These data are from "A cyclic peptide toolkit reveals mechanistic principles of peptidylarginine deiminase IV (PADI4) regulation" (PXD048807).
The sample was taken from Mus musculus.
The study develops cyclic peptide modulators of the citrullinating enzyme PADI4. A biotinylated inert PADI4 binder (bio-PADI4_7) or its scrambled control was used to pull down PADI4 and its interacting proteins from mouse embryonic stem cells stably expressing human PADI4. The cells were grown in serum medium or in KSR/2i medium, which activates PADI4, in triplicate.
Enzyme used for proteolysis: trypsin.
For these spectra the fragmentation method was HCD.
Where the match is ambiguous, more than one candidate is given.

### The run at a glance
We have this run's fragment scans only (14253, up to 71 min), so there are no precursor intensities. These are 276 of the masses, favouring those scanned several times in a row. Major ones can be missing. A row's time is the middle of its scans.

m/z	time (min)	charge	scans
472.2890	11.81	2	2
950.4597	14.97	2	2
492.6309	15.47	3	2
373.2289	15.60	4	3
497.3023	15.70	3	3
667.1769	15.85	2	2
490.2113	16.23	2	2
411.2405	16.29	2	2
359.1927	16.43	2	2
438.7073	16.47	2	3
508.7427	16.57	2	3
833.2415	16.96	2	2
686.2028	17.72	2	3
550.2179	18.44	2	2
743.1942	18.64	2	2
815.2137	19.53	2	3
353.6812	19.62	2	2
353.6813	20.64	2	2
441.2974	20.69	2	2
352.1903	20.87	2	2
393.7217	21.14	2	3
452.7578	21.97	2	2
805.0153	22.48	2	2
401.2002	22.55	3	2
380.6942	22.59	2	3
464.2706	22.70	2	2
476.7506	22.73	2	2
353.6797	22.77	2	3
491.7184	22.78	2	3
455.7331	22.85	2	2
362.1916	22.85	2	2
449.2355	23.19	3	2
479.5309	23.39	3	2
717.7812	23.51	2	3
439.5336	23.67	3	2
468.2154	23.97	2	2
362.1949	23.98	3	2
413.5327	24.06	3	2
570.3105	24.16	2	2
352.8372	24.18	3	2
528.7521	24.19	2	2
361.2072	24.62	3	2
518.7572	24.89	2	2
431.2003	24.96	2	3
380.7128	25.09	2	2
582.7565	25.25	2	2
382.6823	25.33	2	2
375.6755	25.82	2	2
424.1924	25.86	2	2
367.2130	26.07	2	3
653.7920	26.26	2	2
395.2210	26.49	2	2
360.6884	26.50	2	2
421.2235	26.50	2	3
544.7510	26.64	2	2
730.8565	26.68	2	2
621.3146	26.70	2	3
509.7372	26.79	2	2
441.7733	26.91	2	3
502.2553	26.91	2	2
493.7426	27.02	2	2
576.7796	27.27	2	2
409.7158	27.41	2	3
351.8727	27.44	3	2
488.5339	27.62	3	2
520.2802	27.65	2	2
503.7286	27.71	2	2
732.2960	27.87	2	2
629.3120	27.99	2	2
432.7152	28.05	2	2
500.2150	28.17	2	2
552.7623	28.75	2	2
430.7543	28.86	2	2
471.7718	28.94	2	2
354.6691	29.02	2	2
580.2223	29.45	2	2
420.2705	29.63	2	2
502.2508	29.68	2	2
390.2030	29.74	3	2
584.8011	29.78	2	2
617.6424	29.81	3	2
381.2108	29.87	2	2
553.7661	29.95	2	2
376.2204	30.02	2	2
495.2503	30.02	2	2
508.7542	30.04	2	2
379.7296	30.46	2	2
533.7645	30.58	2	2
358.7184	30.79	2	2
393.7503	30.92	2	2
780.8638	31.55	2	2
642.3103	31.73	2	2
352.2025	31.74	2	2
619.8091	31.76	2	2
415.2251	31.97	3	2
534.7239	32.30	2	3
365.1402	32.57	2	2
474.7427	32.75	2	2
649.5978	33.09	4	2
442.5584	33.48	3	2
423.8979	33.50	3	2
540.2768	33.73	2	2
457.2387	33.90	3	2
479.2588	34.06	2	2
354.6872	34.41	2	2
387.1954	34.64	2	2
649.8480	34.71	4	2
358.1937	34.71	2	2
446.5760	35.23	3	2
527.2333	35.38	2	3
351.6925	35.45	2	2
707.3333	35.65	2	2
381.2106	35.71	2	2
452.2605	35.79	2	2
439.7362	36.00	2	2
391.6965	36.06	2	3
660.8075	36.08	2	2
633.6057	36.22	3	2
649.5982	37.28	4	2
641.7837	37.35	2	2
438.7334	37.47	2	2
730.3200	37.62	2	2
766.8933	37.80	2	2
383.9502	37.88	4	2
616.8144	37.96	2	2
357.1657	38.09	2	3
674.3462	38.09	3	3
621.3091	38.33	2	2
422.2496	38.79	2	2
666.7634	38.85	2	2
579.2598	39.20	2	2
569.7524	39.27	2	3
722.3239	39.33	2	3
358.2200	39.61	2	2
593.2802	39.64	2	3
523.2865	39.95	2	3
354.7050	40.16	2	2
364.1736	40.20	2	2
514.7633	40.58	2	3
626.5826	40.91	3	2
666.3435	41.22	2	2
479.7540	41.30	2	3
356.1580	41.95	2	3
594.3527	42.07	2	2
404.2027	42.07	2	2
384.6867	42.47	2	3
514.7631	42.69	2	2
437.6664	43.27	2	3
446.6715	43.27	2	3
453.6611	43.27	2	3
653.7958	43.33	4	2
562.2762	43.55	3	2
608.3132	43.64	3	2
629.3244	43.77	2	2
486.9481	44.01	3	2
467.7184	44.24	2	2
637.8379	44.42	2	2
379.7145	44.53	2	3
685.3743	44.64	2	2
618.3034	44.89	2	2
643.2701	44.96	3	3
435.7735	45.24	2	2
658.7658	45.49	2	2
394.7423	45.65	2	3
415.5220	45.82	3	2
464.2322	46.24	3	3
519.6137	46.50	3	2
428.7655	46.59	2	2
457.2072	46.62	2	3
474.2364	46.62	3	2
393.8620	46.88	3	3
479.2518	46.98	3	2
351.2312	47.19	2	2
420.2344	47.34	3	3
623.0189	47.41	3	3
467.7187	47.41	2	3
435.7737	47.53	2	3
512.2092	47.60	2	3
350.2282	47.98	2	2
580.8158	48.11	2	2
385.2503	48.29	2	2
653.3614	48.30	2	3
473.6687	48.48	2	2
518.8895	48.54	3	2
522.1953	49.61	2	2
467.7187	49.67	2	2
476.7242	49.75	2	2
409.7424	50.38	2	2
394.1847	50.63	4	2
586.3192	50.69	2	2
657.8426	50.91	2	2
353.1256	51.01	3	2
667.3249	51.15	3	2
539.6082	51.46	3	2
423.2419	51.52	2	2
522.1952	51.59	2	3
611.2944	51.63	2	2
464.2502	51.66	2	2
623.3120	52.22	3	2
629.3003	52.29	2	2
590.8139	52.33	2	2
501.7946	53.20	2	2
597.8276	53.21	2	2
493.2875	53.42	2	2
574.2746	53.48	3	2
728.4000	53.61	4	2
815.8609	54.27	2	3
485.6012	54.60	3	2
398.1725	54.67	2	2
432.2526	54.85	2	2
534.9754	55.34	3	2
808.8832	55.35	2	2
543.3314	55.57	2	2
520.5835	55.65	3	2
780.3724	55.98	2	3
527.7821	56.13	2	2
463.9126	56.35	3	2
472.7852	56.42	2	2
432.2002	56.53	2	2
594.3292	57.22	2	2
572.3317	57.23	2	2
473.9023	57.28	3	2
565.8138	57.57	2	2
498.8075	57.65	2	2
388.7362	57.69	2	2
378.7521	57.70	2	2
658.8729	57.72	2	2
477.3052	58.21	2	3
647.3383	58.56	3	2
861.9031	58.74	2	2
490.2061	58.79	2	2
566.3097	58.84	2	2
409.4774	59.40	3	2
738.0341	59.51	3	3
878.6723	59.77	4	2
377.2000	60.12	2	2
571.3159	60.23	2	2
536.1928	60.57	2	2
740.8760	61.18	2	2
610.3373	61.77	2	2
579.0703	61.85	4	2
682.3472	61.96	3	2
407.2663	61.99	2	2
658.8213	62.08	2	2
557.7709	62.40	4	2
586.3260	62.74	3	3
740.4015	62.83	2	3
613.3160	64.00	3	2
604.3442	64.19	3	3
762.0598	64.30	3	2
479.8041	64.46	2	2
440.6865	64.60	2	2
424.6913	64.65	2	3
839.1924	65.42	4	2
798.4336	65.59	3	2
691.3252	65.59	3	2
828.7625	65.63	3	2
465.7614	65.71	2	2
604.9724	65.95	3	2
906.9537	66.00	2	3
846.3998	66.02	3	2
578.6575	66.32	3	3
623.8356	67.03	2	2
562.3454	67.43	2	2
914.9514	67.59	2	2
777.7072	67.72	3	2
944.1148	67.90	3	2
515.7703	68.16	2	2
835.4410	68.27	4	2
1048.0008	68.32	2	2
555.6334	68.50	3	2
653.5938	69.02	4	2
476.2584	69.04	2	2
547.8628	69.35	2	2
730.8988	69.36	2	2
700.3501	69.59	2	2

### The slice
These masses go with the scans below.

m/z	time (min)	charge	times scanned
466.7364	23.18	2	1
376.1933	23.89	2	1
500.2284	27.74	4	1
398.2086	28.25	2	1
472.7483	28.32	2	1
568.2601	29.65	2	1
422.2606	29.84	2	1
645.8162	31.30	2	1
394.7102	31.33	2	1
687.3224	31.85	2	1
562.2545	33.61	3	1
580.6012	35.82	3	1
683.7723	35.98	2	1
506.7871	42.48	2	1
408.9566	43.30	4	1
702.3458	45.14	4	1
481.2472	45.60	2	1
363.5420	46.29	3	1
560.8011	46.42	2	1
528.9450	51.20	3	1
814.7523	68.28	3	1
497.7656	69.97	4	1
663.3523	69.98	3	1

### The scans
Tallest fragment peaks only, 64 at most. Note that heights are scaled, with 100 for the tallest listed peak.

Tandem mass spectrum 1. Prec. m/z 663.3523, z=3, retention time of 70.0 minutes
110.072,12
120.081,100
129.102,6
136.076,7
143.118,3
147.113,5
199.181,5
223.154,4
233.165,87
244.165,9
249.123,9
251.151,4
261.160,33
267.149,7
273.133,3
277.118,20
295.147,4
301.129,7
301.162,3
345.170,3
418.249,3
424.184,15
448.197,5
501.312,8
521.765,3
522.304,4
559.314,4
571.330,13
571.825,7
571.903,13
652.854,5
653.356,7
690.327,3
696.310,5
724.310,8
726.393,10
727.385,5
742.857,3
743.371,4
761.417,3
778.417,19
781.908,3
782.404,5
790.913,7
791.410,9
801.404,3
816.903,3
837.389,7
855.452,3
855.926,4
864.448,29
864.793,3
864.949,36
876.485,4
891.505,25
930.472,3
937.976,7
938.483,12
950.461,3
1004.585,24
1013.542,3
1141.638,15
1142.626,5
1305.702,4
Ranking:
#1 LFFEFYHLLNYTRPK | 0.99
Ion assignments: 147.113 [y1]; 244.165 [y2]; 501.312 [y4]; 778.417 [y6]; 891.505 [y7]; 1004.585 [y8]; 1141.638 [y9]; 571.330 [y9^2]; 652.854 [y10^2]; 726.393 [y11^2]; 790.913 [y12^2]; 864.448 [y13^2]; 937.976 [y14^2]; 261.160 [b2]; 129.102 [y1-18]; 781.908 [y12-18^2]; 782.404 [y12-17^2]; 855.452 [y13-18^2]; 855.926 [y13-17^2]; 233.165 [a2]; 223.154 [int. HL-28]; 249.123 [int. FE-28]; 251.151 [int. HL]; 273.133 [int. YH-28]; 277.118 [int. FE]; 301.129 [int. YH]; 424.184 [int. FFE]; 448.197 [int. FYH]; 110.072 [imm. H]; 120.081 [imm. F]; 136.076 [imm. Y]; 653.356 [y10^2+i]; 791.410 [y12^2+i]; 864.949 [y13^2+i]; 938.483 [y14^2+i]

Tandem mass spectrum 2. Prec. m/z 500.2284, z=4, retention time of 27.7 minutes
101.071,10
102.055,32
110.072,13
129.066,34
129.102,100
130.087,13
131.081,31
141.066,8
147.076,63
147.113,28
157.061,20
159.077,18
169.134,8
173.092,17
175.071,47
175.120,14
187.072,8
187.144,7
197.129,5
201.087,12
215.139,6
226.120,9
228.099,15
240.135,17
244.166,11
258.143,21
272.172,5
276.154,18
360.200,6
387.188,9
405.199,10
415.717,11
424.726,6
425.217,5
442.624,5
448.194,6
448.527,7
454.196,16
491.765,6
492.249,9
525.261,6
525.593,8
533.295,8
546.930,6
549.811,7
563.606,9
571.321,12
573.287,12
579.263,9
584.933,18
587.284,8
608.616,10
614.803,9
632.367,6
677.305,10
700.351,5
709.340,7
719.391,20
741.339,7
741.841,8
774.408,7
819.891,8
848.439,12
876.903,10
Ranking:
#1 SSAN(deam)GVKM(ox)ENDESVKEEK | 0.85
#2 SSANGVKM(ox)EN(deam)DESVKEEK | 0.05
Ion assignments, assuming the first: 147.113 [y1]; 276.154 [y2]; 405.199 [y3]; 533.295 [y4]; 632.367 [y5]; 719.391 [y6]; 360.200 [y6^2]; 848.439 [y7]; 424.726 [y7^2]; 677.305 [y11^2]; 741.339 [y12^2]; 876.903 [y15^2]; 584.933 [y15^3]; 608.616 [y16^3]; 175.071 [b2]; 129.102 [y1-18]; 130.087 [y1-17]; 258.143 [y2-18]; 387.188 [y3-18]; 415.717 [y7-18^2]; 709.340 [y12-64^2]; 157.061 [b2-18]; 228.099 [b3-18]; 147.076 [a2]; 131.081 [int. SA-28]; 141.066 [int. SA-18]; 159.077 [int. SA]; 187.072 [int. AN(deam)]; 102.055 [imm. E]; 741.841 [y12^2+i]

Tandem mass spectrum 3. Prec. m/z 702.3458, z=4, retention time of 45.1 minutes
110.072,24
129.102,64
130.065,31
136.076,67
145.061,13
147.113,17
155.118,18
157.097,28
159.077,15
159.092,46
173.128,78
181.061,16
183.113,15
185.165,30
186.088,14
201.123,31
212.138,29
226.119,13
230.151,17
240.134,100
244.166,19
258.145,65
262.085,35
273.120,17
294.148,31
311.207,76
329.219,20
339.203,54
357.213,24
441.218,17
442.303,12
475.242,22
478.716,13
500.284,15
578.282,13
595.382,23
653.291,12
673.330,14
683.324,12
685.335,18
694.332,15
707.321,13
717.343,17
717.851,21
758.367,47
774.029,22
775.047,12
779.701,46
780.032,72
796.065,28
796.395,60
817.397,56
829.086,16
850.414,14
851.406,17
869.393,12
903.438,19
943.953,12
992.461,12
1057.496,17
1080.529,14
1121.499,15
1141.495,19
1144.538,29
Ranking:
#1 VGTVIGSNKLEQM(ox)PSKEDAVEHFM(ox)K | 0.99
Ion assignments: 147.113 [y1]; 294.148 [y2]; 441.218 [y3]; 578.282 [y4]; 707.321 [y5]; 992.461 [y8]; 1121.499 [y9]; 717.343 [y12^2]; 779.701 [y20^3]; 817.397 [y21^3]; 850.414 [y22^3]; 157.097 [b2]; 258.145 [b3]; 357.213 [b4]; 1057.496 [y9-64]; 240.134 [b3-18]; 339.203 [b4-18]; 129.102 [a2]; 230.151 [a3]; 329.219 [a4]; 110.072 [imm. H]; 717.851 [y12^2+i]; 780.032 [y20^3+i]

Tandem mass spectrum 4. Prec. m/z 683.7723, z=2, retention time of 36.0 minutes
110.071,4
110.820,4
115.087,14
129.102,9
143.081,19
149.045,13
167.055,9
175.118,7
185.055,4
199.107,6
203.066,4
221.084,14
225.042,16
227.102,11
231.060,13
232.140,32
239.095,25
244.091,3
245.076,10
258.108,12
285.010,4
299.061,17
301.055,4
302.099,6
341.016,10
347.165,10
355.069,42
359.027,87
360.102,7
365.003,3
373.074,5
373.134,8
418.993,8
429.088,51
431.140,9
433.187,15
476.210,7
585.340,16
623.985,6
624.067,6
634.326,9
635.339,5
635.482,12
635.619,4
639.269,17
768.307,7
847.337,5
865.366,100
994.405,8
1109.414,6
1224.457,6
Ranking:
#1 AADDEPEYEDGR | 0.99
Ion assignments: 175.118 [y1]; 232.140 [y2]; 347.165 [y3]; 476.210 [y4]; 639.269 [y5]; 768.307 [y6]; 865.366 [y7]; 433.187 [y7^2]; 994.405 [y8]; 1224.457 [y10]; 143.081 [b2]; 258.108 [b3]; 373.134 [b4]; 115.087 [a2]; 302.099 [int. ADD]; 360.102 [int. DDE]; 431.140 [int. ADDE]

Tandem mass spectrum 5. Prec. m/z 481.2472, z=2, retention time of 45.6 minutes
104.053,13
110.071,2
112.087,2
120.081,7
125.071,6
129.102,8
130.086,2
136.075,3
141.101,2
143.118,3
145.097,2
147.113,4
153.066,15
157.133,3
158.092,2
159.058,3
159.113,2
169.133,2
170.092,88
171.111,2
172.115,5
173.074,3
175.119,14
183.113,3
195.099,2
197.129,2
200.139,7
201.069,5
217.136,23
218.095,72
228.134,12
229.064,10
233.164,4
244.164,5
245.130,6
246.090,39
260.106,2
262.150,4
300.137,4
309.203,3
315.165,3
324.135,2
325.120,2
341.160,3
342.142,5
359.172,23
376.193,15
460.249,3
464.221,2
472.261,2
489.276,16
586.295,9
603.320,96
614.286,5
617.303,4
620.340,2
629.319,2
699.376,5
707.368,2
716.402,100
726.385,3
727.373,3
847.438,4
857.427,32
Ranking:
#1 NMININSR | 0.99
Ion assignments: 175.119 [y1]; 262.150 [y2]; 376.193 [y3]; 489.276 [y4]; 603.320 [y5]; 716.402 [y6]; 847.438 [y7]; 246.090 [b2]; 359.172 [b3]; 586.295 [b5]; 158.092 [y1-17]; 699.376 [y6-17]; 229.064 [b2-17]; 341.160 [b3-18]; 218.095 [a2]; 200.139 [int. IN-28]; 217.136 [int. MI-28]; 228.134 [int. IN]; 245.130 [int. MI]; 315.165 [int. INS]; 104.053 [imm. M]; 112.087 [imm. R-17]

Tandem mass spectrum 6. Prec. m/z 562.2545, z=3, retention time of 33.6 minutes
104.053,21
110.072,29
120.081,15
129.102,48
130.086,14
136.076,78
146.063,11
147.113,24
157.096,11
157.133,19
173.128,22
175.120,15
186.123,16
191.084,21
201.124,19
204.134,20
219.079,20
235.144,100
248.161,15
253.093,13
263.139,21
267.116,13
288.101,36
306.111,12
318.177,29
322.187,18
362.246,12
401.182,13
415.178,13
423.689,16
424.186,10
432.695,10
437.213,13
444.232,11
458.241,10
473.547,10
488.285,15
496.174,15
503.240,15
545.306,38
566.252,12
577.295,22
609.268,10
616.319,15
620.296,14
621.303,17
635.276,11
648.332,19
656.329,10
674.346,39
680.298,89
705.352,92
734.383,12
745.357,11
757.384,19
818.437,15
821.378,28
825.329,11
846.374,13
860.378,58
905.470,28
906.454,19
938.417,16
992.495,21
Ranking:
#1 AIHDENPSM(ox)EGGINGK | 0.90
Ion assignments: 147.113 [y1]; 204.134 [y2]; 318.177 [y3]; 488.285 [y5]; 545.306 [y6]; 674.346 [y7]; 821.378 [y8]; 503.240 [y10^2]; 322.187 [b3]; 437.213 [b4]; 566.252 [b5]; 680.298 [b6]; 432.695 [b8^2]; 129.102 [y1-18]; 130.086 [y1-17]; 186.123 [y2-18]; 656.329 [y7-18]; 757.384 [y8-64]; 846.374 [b8-18]; 423.689 [b8-18^2]; 424.186 [b8-17^2]; 157.133 [a2]; 104.053 [imm. M]; 110.072 [imm. H]

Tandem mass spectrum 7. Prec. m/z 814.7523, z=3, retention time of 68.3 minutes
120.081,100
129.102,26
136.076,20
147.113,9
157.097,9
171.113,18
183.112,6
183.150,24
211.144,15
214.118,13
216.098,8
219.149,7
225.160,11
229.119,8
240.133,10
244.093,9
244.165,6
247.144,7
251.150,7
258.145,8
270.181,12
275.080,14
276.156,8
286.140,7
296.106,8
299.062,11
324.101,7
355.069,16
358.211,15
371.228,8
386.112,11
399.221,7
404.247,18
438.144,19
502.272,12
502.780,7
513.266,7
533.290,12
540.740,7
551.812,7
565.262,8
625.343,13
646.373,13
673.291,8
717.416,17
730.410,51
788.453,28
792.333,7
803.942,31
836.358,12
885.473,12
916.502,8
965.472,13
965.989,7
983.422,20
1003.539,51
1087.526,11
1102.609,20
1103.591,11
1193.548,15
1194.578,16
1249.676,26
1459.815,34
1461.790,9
Ranking:
#1 LGVENC(cam)YFPIFVSQAALEKEK | 0.99
Ion assignments: 147.113 [y1]; 276.156 [y2]; 404.247 [y3]; 533.290 [y4]; 646.373 [y5]; 717.416 [y6]; 788.453 [y7]; 916.502 [y8]; 1003.539 [y9]; 502.272 [y9^2]; 1102.609 [y10]; 551.812 [y10^2]; 1249.676 [y11]; 625.343 [y11^2]; 1459.815 [y13]; 730.410 [y13^2]; 803.942 [y14^2]; 885.473 [y15^2]; 171.113 [b2]; 270.181 [b3]; 399.221 [b4]; 513.266 [b5]; 673.291 [b6]; 836.358 [b7]; 983.422 [b8]; 1193.548 [b10]; 129.102 [y1-18]; 258.145 [y2-18]; 371.228 [a4]; 157.097 [int. GV]; 183.150 [int. PI-28]; 211.144 [int. PI]; 216.098 [int. SQ]; 219.149 [int. FV-28]; 229.119 [int. VE]; 244.093 [int. EN]; 247.144 [int. FV]; 275.080 [int. NC(cam)]; 286.140 [int. GVE]; 296.106 [int. C(cam)Y-28]; 324.101 [int. C(cam)Y]; 358.211 [int. FPI]; 438.144 [int. NC(cam)Y]; 120.081 [imm. F]; 136.076 [imm. Y]

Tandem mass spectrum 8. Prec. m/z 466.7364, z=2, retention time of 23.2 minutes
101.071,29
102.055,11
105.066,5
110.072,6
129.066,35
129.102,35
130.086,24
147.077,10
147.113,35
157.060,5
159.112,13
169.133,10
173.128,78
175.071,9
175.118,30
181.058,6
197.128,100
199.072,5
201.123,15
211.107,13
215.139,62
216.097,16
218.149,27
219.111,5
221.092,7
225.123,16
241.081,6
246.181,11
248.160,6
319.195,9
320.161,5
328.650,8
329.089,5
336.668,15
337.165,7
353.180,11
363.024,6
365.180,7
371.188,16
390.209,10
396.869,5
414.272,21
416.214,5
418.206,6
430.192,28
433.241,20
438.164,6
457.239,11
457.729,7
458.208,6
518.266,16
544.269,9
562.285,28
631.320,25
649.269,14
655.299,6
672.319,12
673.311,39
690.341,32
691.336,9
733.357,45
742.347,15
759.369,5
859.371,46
Ranking:
#1 EIQENTAK | 0.99
Ion assignments: 147.113 [y1]; 218.149 [y2]; 319.195 [y3]; 433.241 [y4]; 562.285 [y5]; 690.341 [y6]; 371.188 [b3]; 129.102 [y1-18]; 130.086 [y1-17]; 201.123 [y2-17]; 416.214 [y4-17]; 544.269 [y5-18]; 672.319 [y6-18]; 673.311 [y6-17]; 336.668 [y6-18^2]; 337.165 [y6-17^2]; 225.123 [b2-18]; 353.180 [b3-18]; 102.055 [a1]; 215.139 [a2]; 457.729 [precursor-18^2]; 101.071 [imm. Q]

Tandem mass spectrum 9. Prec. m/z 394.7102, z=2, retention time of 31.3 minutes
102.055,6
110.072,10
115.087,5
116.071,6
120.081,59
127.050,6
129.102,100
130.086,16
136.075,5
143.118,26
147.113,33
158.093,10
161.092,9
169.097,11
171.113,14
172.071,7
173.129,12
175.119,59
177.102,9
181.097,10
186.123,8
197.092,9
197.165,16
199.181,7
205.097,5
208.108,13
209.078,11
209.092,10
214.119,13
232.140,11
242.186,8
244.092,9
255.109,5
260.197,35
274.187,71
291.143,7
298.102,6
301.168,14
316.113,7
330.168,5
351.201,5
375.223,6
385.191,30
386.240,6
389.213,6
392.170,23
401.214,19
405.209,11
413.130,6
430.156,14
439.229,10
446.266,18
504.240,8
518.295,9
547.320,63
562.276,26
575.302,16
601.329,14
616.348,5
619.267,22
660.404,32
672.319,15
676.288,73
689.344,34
Ranking:
#1 VNEADIK | 0.99
Ion assignments: 147.113 [y1]; 260.197 [y2]; 375.223 [y3]; 575.302 [y5]; 689.344 [y6]; 214.119 [b2]; 129.102 [y1-18]; 130.086 [y1-17]; 242.186 [y2-18]; 672.319 [y6-17]; 197.092 [b2-17]; 186.123 [a2]; 102.055 [imm. E]
Another precursor seems to contribute: LGDDDVR, 2+, precursor 395.19. Ions: 171.113 [b2]; 175.119 [y1]; 274.187 [y2]; 389.213 [y3]; 504.240 [y4]; 619.267 [y5]; 676.288 [y6]

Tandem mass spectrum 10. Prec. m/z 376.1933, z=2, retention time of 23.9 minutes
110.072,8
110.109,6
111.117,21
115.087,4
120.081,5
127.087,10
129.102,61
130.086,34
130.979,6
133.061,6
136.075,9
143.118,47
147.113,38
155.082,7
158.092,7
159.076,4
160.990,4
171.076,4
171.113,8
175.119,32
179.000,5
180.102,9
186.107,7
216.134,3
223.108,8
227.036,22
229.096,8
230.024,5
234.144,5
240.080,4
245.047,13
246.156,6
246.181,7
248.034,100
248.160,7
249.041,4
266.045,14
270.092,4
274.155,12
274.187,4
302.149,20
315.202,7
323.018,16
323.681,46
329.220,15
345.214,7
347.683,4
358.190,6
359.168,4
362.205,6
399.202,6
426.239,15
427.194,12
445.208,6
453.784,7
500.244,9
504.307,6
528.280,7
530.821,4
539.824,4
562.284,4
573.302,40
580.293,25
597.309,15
Ranking:
#1 GPGGGPPGR | 0.90
Ion assignments: 175.119 [y1]; 426.239 [y4]; 597.309 [y7]; 347.683 [y8^2]; 155.082 [b2]; 158.092 [y1-17]; 580.293 [y7-17]; 127.087 [a2]

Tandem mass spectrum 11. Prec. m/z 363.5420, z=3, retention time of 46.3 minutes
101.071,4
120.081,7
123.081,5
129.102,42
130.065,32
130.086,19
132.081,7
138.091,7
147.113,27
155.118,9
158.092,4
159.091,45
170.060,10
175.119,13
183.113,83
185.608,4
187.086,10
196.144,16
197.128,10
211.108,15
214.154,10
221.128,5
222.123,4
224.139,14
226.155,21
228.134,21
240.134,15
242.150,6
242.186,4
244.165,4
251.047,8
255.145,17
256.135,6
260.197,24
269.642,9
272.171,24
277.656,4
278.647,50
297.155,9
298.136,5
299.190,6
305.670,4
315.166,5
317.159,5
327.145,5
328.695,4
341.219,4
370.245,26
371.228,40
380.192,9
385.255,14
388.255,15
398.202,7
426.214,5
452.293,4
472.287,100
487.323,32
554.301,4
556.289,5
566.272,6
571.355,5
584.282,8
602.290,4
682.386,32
Ranking:
#1 EKGTWVQLK | 0.99
Ion assignments: 147.113 [y1]; 260.197 [y2]; 388.255 [y3]; 487.323 [y4]; 244.165 [y4^2]; 315.166 [b3]; 602.290 [b5]; 129.102 [y1-18]; 130.086 [y1-17]; 242.186 [y2-18]; 370.245 [y3-18]; 371.228 [y3-17]; 328.695 [y5-17^2]; 240.134 [b2-18]; 297.155 [b3-18]; 298.136 [b3-17]; 398.202 [b4-18]; 584.282 [b5-18]; 341.219 [int. VQL]; 101.071 [imm. Q]; 159.091 [imm. W]

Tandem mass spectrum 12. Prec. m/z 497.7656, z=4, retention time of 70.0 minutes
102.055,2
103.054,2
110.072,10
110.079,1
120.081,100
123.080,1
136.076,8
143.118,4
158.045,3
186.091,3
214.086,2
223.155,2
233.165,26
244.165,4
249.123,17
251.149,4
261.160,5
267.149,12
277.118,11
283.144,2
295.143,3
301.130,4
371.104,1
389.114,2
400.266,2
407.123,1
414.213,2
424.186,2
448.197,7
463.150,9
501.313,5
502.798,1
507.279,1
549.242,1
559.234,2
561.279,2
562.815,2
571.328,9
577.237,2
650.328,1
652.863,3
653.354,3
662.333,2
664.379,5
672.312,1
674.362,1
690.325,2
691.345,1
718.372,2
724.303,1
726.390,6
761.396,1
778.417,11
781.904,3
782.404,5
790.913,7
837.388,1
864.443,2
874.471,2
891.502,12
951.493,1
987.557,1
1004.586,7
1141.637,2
The same neutral mass as scan 1, at another charge and at about the same time. Recurring here: that scan's y7, y8, y9, y9^2, y10^2, y11^2, y12^2 and y13^2.
Ranking:
#1 LFFEFYHLLNYTRPK | 0.99
Ion assignments: 244.165 [y2]; 400.266 [y3]; 501.313 [y4]; 664.379 [y5]; 778.417 [y6]; 891.502 [y7]; 1004.586 [y8]; 502.798 [y8^2]; 1141.637 [y9]; 571.328 [y9^2]; 652.863 [y10^2]; 726.390 [y11^2]; 790.913 [y12^2]; 864.443 [y13^2]; 261.160 [b2]; 761.396 [y6-17]; 874.471 [y7-17]; 987.557 [y8-17]; 562.815 [y9-17^2]; 781.904 [y12-18^2]; 782.404 [y12-17^2]; 233.165 [a2]; 223.155 [int. HL-28]; 249.123 [int. FE-28]; 251.149 [int. HL]; 267.149 [int. FF-28]; 277.118 [int. FE]; 295.143 [int. FF]; 301.130 [int. YH]; 414.213 [int. YHL]; 424.186 [int. FFE]; 448.197 [int. FYH]; 561.279 [int. FYHL]; 577.237 [int. EFYH]; 102.055 [imm. E]; 110.072 [imm. H]; 120.081 [imm. F]; 136.076 [imm. Y]

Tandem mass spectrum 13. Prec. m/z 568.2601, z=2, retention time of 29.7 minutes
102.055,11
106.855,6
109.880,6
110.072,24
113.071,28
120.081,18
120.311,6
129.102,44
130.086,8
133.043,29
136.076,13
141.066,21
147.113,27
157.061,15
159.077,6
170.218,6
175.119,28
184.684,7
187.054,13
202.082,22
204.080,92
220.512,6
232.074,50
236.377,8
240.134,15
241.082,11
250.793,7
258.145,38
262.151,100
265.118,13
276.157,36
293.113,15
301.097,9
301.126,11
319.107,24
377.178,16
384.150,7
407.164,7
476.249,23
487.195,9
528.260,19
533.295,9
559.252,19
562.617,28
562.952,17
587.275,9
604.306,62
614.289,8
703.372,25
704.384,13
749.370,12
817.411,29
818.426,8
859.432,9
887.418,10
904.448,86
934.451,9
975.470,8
Ranking:
#1 C(cam)ASNVQVDSR | 0.99
Ion assignments: 175.119 [y1]; 262.151 [y2]; 377.178 [y3]; 476.249 [y4]; 604.306 [y5]; 703.372 [y6]; 817.411 [y7]; 904.448 [y8]; 232.074 [b2]; 319.107 [b3]; 587.275 [y5-17]; 887.418 [y8-17]; 301.097 [b3-18]; 133.043 [a1]; 204.080 [a2]; 559.252 [precursor-18^2]; 141.066 [int. AS-18]; 159.077 [int. AS]; 202.082 [int. SN]

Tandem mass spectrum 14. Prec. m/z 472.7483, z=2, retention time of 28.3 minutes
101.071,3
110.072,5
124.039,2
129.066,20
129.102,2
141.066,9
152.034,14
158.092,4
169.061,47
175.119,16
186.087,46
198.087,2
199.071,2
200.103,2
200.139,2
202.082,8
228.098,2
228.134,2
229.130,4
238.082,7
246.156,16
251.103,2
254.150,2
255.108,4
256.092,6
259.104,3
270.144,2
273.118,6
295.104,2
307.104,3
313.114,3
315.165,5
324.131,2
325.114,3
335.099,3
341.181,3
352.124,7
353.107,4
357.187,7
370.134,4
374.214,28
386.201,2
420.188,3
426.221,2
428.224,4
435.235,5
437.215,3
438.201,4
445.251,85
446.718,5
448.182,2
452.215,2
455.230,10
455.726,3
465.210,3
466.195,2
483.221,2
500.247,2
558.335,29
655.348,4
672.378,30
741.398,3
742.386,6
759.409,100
Ranking:
#1 GQSNLAQAR | 0.99
Ion assignments: 175.119 [y1]; 246.156 [y2]; 374.214 [y3]; 445.251 [y4]; 558.335 [y5]; 672.378 [y6]; 759.409 [y7]; 186.087 [b2]; 273.118 [b3]; 500.247 [b5]; 229.130 [y2-17]; 357.187 [y3-17]; 428.224 [y4-17]; 655.348 [y6-17]; 741.398 [y7-18]; 742.386 [y7-17]; 435.235 [y8-18^2]; 169.061 [b2-17]; 255.108 [b3-18]; 256.092 [b3-17]; 370.134 [b4-17]; 483.221 [b5-17]; 158.092 [a2]; 200.103 [int. AQ]; 200.139 [int. NL-28]; 202.082 [int. SN]; 228.134 [int. NL]; 315.165 [int. SNL]; 386.201 [int. SNLA]; 101.071 [imm. Q]

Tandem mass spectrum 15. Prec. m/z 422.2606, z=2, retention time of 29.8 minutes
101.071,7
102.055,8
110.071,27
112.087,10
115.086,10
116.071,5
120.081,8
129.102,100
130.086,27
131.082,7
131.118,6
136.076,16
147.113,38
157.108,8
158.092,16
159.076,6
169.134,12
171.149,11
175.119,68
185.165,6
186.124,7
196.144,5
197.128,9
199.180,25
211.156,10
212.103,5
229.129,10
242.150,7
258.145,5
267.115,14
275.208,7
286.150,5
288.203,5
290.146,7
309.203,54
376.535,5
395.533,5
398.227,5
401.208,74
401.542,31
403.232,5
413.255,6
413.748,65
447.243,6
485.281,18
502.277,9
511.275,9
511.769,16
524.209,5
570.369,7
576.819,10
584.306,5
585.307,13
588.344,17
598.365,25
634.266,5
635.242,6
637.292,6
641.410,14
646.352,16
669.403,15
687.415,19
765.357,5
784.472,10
Ranking:
#1 RVSAALAR | 0.99
Ion assignments: 175.119 [y1]; 588.344 [y6]; 687.415 [y7]; 485.281 [b5]; 598.365 [b6]; 669.403 [b7]; 157.108 [y1-18]; 158.092 [y1-17]; 229.129 [y2-17]; 570.369 [a6]; 641.410 [a7]; 413.255 [precursor-18^2]; 413.748 [precursor-17^2]; 258.145 [int. VSA]; 112.087 [imm. R-17]

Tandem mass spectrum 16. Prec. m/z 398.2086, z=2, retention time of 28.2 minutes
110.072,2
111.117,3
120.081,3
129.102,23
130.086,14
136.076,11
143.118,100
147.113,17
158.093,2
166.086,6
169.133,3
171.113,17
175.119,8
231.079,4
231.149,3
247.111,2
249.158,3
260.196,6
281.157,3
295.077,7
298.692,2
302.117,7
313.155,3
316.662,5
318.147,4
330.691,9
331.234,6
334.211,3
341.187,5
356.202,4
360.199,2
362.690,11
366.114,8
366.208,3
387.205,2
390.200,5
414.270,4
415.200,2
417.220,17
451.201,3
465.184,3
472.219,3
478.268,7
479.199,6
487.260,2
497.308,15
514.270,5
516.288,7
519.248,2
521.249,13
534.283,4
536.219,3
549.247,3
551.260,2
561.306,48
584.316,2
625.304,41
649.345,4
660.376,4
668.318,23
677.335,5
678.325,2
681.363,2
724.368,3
Ranking:
#1 AVM(ox)M(ox)AIK | 0.99
Ion assignments: 147.113 [y1]; 260.196 [y2]; 331.234 [y3]; 478.268 [y4]; 625.304 [y5]; 313.155 [y5^2]; 724.368 [y6]; 362.690 [y6^2]; 171.113 [b2]; 318.147 [b3]; 465.184 [b4]; 536.219 [b5]; 129.102 [y1-18]; 130.086 [y1-17]; 414.270 [y4-64]; 561.306 [y5-64]; 281.157 [y5-64^2]; 660.376 [y6-64]; 330.691 [y6-64^2]; 472.219 [b5-64]; 143.118 [a2]; 366.208 [precursor-64^2]; 247.111 [int. VM(ox)]; 295.077 [int. M(ox)M(ox)]; 366.114 [int. M(ox)M(ox)A]; 479.199 [int. M(ox)M(ox)AI]

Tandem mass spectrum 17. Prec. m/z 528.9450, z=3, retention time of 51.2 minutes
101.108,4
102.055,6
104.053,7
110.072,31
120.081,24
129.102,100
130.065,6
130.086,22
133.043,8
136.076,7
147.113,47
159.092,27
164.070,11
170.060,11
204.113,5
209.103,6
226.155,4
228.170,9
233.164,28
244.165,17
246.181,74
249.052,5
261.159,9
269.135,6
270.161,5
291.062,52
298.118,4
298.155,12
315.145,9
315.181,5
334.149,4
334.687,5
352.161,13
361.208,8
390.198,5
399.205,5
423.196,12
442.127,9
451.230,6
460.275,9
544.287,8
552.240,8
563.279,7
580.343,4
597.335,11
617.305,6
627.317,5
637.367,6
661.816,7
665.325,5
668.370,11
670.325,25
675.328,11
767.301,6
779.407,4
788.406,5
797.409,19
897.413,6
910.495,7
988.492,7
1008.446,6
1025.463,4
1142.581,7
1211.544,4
Ranking:
#1 KWQTMIEAHVDVK | 0.99
Ion assignments: 147.113 [y1]; 246.181 [y2]; 361.208 [y3]; 460.275 [y4]; 597.335 [y5]; 668.370 [y6]; 334.687 [y6^2]; 797.409 [y7]; 399.205 [y7^2]; 910.495 [y8]; 1142.581 [y10]; 315.181 [b2]; 544.287 [b4]; 675.328 [b5]; 788.406 [b6]; 988.492 [b8]; 563.279 [b9^2]; 670.325 [b11^2]; 129.102 [y1-18]; 130.086 [y1-17]; 228.170 [y2-18]; 779.407 [y7-18]; 627.317 [y11-17^2]; 298.155 [b2-17]; 661.816 [b11-17^2]; 101.108 [a1]; 209.103 [int. AH]; 315.145 [int. WQ]; 352.161 [int. HVD]; 423.196 [int. AHVD]; 451.230 [int. IEAH]; 102.055 [imm. E]; 104.053 [imm. M]; 110.072 [imm. H]; 159.092 [imm. W]

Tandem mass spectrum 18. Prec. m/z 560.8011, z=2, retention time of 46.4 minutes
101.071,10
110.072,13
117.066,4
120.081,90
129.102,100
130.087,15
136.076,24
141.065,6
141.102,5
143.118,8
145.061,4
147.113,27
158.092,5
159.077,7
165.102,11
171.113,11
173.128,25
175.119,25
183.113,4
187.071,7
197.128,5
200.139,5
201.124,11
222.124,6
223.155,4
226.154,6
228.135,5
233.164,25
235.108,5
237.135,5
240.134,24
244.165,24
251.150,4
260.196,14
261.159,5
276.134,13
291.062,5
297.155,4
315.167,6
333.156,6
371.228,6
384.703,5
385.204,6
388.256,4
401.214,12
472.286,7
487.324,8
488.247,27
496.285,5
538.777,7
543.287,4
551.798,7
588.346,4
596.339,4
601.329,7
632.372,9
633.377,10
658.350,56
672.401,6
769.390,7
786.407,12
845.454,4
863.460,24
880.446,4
Against scan 11, this peptide measures about 31.98 Da heavier. Recurring here: scan 11's b3, y1, y2, y3, y4 and y4^2.
Ranking:
#1 EKGTW(diox)VQLK | 0.90
Ion assignments: 147.113 [y1]; 260.196 [y2]; 388.256 [y3]; 487.324 [y4]; 244.165 [y4^2]; 863.460 [y7]; 496.285 [y8^2]; 315.167 [b3]; 129.102 [y1-18]; 130.087 [y1-17]; 371.228 [y3-17]; 845.454 [y7-18]; 240.134 [b2-18]; 297.155 [b3-18]; 551.798 [precursor-18^2]; 101.071 [imm. Q]

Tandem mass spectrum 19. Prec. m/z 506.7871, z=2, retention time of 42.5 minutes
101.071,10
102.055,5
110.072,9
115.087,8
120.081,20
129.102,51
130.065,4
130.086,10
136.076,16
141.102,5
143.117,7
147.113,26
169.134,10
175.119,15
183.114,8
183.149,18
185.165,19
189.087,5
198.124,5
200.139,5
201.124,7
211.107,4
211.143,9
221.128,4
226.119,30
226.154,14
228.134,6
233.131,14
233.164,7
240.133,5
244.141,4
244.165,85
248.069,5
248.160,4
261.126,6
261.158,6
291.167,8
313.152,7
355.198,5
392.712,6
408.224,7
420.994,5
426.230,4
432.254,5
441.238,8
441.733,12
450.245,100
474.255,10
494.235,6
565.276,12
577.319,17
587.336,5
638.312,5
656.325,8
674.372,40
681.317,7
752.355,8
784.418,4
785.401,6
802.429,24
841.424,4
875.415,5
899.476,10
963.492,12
Ranking:
#1 LPQSITEPK | 0.99
Ion assignments: 147.113 [y1]; 244.165 [y2]; 474.255 [y4]; 587.336 [y5]; 674.372 [y6]; 802.429 [y7]; 899.476 [y8]; 450.245 [y8^2]; 211.143 [b2]; 426.230 [b4]; 129.102 [y1-18]; 130.086 [y1-17]; 226.154 [y2-18]; 355.198 [y3-18]; 784.418 [y7-18]; 785.401 [y7-17]; 392.712 [y7-18^2]; 441.238 [y8-18^2]; 441.733 [y8-17^2]; 408.224 [b4-18]; 183.149 [a2]; 183.114 [int. SI-18]; 198.124 [int. PQ-28]; 201.124 [int. SI]; 226.119 [int. PQ]; 313.152 [int. PQS]; 656.325 [int. PQSITE]; 101.071 [imm. Q]; 102.055 [imm. E]

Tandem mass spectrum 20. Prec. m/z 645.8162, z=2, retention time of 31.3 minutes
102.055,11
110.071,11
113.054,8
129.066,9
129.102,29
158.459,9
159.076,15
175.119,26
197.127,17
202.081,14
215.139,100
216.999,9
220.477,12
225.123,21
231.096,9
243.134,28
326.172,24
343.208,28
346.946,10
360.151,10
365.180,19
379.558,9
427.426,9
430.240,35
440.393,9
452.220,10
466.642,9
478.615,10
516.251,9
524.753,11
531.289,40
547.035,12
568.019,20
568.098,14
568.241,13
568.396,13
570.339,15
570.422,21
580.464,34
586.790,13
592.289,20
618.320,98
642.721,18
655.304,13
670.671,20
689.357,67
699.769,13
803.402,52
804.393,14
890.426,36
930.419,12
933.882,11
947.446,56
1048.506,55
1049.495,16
Ranking:
#1 ELTGSNASTSPAR | 0.99
Ion assignments: 175.119 [y1]; 343.208 [y3]; 430.240 [y4]; 531.289 [y5]; 618.320 [y6]; 689.357 [y7]; 803.402 [y8]; 890.426 [y9]; 947.446 [y10]; 1048.506 [y11]; 524.753 [y11^2]; 243.134 [b2]; 225.123 [b2-18]; 326.172 [b3-18]; 655.304 [b7-18]; 930.419 [b10-18]; 102.055 [a1]; 215.139 [a2]; 159.076 [int. TG]; 202.081 [int. SN]; 360.151 [int. TGSN]

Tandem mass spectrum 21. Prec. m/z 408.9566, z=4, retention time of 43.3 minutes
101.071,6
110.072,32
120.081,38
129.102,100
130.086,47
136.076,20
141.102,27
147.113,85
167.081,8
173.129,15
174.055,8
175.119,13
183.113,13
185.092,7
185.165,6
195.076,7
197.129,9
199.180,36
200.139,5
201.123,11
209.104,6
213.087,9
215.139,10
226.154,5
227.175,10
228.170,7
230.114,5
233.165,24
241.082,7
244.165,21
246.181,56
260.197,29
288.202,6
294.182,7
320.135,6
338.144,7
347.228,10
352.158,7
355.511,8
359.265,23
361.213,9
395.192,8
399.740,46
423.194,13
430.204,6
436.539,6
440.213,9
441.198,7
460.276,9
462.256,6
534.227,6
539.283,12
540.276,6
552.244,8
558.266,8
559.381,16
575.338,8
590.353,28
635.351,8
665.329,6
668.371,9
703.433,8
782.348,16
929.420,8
Ranking:
#1 KW(diox)QTM(ox)IEAHVDVK | 0.30
Ion assignments: 147.113 [y1]; 246.181 [y2]; 460.276 [y4]; 668.371 [y6]; 129.102 [y1-18]; 130.086 [y1-17]; 228.170 [y2-18]; 558.266 [b4-18]; 320.135 [int. EAH-18]; 338.144 [int. EAH]; 101.071 [imm. Q]; 110.072 [imm. H]

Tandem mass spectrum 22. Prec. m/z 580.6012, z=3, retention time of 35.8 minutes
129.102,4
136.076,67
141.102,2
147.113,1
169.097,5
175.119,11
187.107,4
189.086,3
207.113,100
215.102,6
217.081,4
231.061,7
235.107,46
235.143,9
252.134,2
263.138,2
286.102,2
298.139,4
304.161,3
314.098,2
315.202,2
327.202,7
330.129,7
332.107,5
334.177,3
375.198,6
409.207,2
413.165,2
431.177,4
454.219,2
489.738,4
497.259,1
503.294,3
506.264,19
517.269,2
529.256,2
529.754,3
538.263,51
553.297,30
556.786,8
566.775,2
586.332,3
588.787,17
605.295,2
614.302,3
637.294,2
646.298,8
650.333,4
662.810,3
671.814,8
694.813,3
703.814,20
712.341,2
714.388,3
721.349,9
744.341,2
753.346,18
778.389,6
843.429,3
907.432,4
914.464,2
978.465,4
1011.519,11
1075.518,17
Ranking:
#1 AYVDDTPAEQM(ox)KAER | 0.99
Ion assignments: 175.119 [y1]; 304.161 [y2]; 375.198 [y3]; 503.294 [y4]; 650.333 [y5]; 778.389 [y6]; 907.432 [y7]; 454.219 [y7^2]; 978.465 [y8]; 489.738 [y8^2]; 1075.518 [y9]; 538.263 [y9^2]; 588.787 [y10^2]; 646.298 [y11^2]; 703.814 [y12^2]; 753.346 [y13^2]; 235.107 [b2]; 334.177 [b3]; 586.332 [y5-64]; 714.388 [y6-64]; 843.429 [y7-64]; 914.464 [y8-64]; 1011.519 [y9-64]; 506.264 [y9-64^2]; 529.256 [y9-18^2]; 529.754 [y9-17^2]; 556.786 [y10-64^2]; 614.302 [y11-64^2]; 637.294 [y11-18^2]; 671.814 [y12-64^2]; 694.813 [y12-18^2]; 721.349 [y13-64^2]; 744.341 [y13-18^2]; 207.113 [a2]; 141.102 [int. PA-28]; 169.097 [int. PA]; 187.107 [int. VD-28]; 189.086 [int. DT-28]; 215.102 [int. VD]; 217.081 [int. DT]; 231.061 [int. DD]; 235.143 [int. YV-28]; 263.138 [int. YV]; 298.139 [int. PAE]; 314.098 [int. DDT-18]; 330.129 [int. VDD]; 332.107 [int. DDT]; 431.177 [int. VDDT]; 136.076 [imm. Y]

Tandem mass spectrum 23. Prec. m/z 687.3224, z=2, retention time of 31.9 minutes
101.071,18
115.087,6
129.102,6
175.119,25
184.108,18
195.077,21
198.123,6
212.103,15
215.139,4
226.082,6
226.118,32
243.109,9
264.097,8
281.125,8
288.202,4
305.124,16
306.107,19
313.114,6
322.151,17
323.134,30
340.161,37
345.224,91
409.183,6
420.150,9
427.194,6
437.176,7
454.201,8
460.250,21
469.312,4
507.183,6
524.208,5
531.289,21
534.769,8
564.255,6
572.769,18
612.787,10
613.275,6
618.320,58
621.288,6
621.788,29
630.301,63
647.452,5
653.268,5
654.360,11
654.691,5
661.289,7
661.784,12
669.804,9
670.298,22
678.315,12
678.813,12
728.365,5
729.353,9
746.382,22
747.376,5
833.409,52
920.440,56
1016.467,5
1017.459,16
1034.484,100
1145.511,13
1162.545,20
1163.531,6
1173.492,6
Ranking:
#1 NPQNSSQSADGLR | 0.99
Ion assignments: 175.119 [y1]; 288.202 [y2]; 345.224 [y3]; 460.250 [y4]; 531.289 [y5]; 618.320 [y6]; 746.382 [y7]; 833.409 [y8]; 920.440 [y9]; 1034.484 [y10]; 1162.545 [y11]; 630.301 [y12^2]; 212.103 [b2]; 340.161 [b3]; 454.201 [b4]; 728.365 [y7-18]; 729.353 [y7-17]; 1016.467 [y10-18]; 1017.459 [y10-17]; 1145.511 [y11-17]; 572.769 [y11-18^2]; 621.288 [y12-18^2]; 621.788 [y12-17^2]; 195.077 [b2-17]; 322.151 [b3-18]; 323.134 [b3-17]; 437.176 [b4-17]; 524.208 [b5-17]; 184.108 [a2]; 678.315 [precursor-18^2]; 678.813 [precursor-17^2]; 198.123 [int. PQ-28]; 226.118 [int. PQ]; 243.109 [int. QN]; 427.194 [int. PQNS]; 101.071 [imm. Q]

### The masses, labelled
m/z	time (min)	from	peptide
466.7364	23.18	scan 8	EIQENTAK
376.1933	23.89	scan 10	GPGGGPPGR
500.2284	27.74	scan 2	SSAN(deam)GVKM(ox)ENDESVKEEK
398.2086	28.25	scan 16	AVM(ox)M(ox)AIK
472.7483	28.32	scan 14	GQSNLAQAR
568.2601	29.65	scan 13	C(cam)ASNVQVDSR
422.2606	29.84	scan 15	RVSAALAR
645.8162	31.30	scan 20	ELTGSNASTSPAR
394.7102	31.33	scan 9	VNEADIK
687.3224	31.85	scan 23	NPQNSSQSADGLR
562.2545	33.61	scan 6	AIHDENPSM(ox)EGGINGK
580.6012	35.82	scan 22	AYVDDTPAEQM(ox)KAER
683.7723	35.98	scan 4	AADDEPEYEDGR
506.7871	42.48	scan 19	LPQSITEPK
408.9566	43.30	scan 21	KW(diox)QTM(ox)IEAHVDVK (only a guess)
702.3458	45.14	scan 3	VGTVIGSNKLEQM(ox)PSKEDAVEHFM(ox)K
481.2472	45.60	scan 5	NMININSR
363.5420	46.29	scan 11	EKGTWVQLK
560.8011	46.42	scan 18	EKGTW(diox)VQLK
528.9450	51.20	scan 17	KWQTMIEAHVDVK
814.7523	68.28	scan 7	LGVENC(cam)YFPIFVSQAALEKEK
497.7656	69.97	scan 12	LFFEFYHLLNYTRPK
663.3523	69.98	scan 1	LFFEFYHLLNYTRPK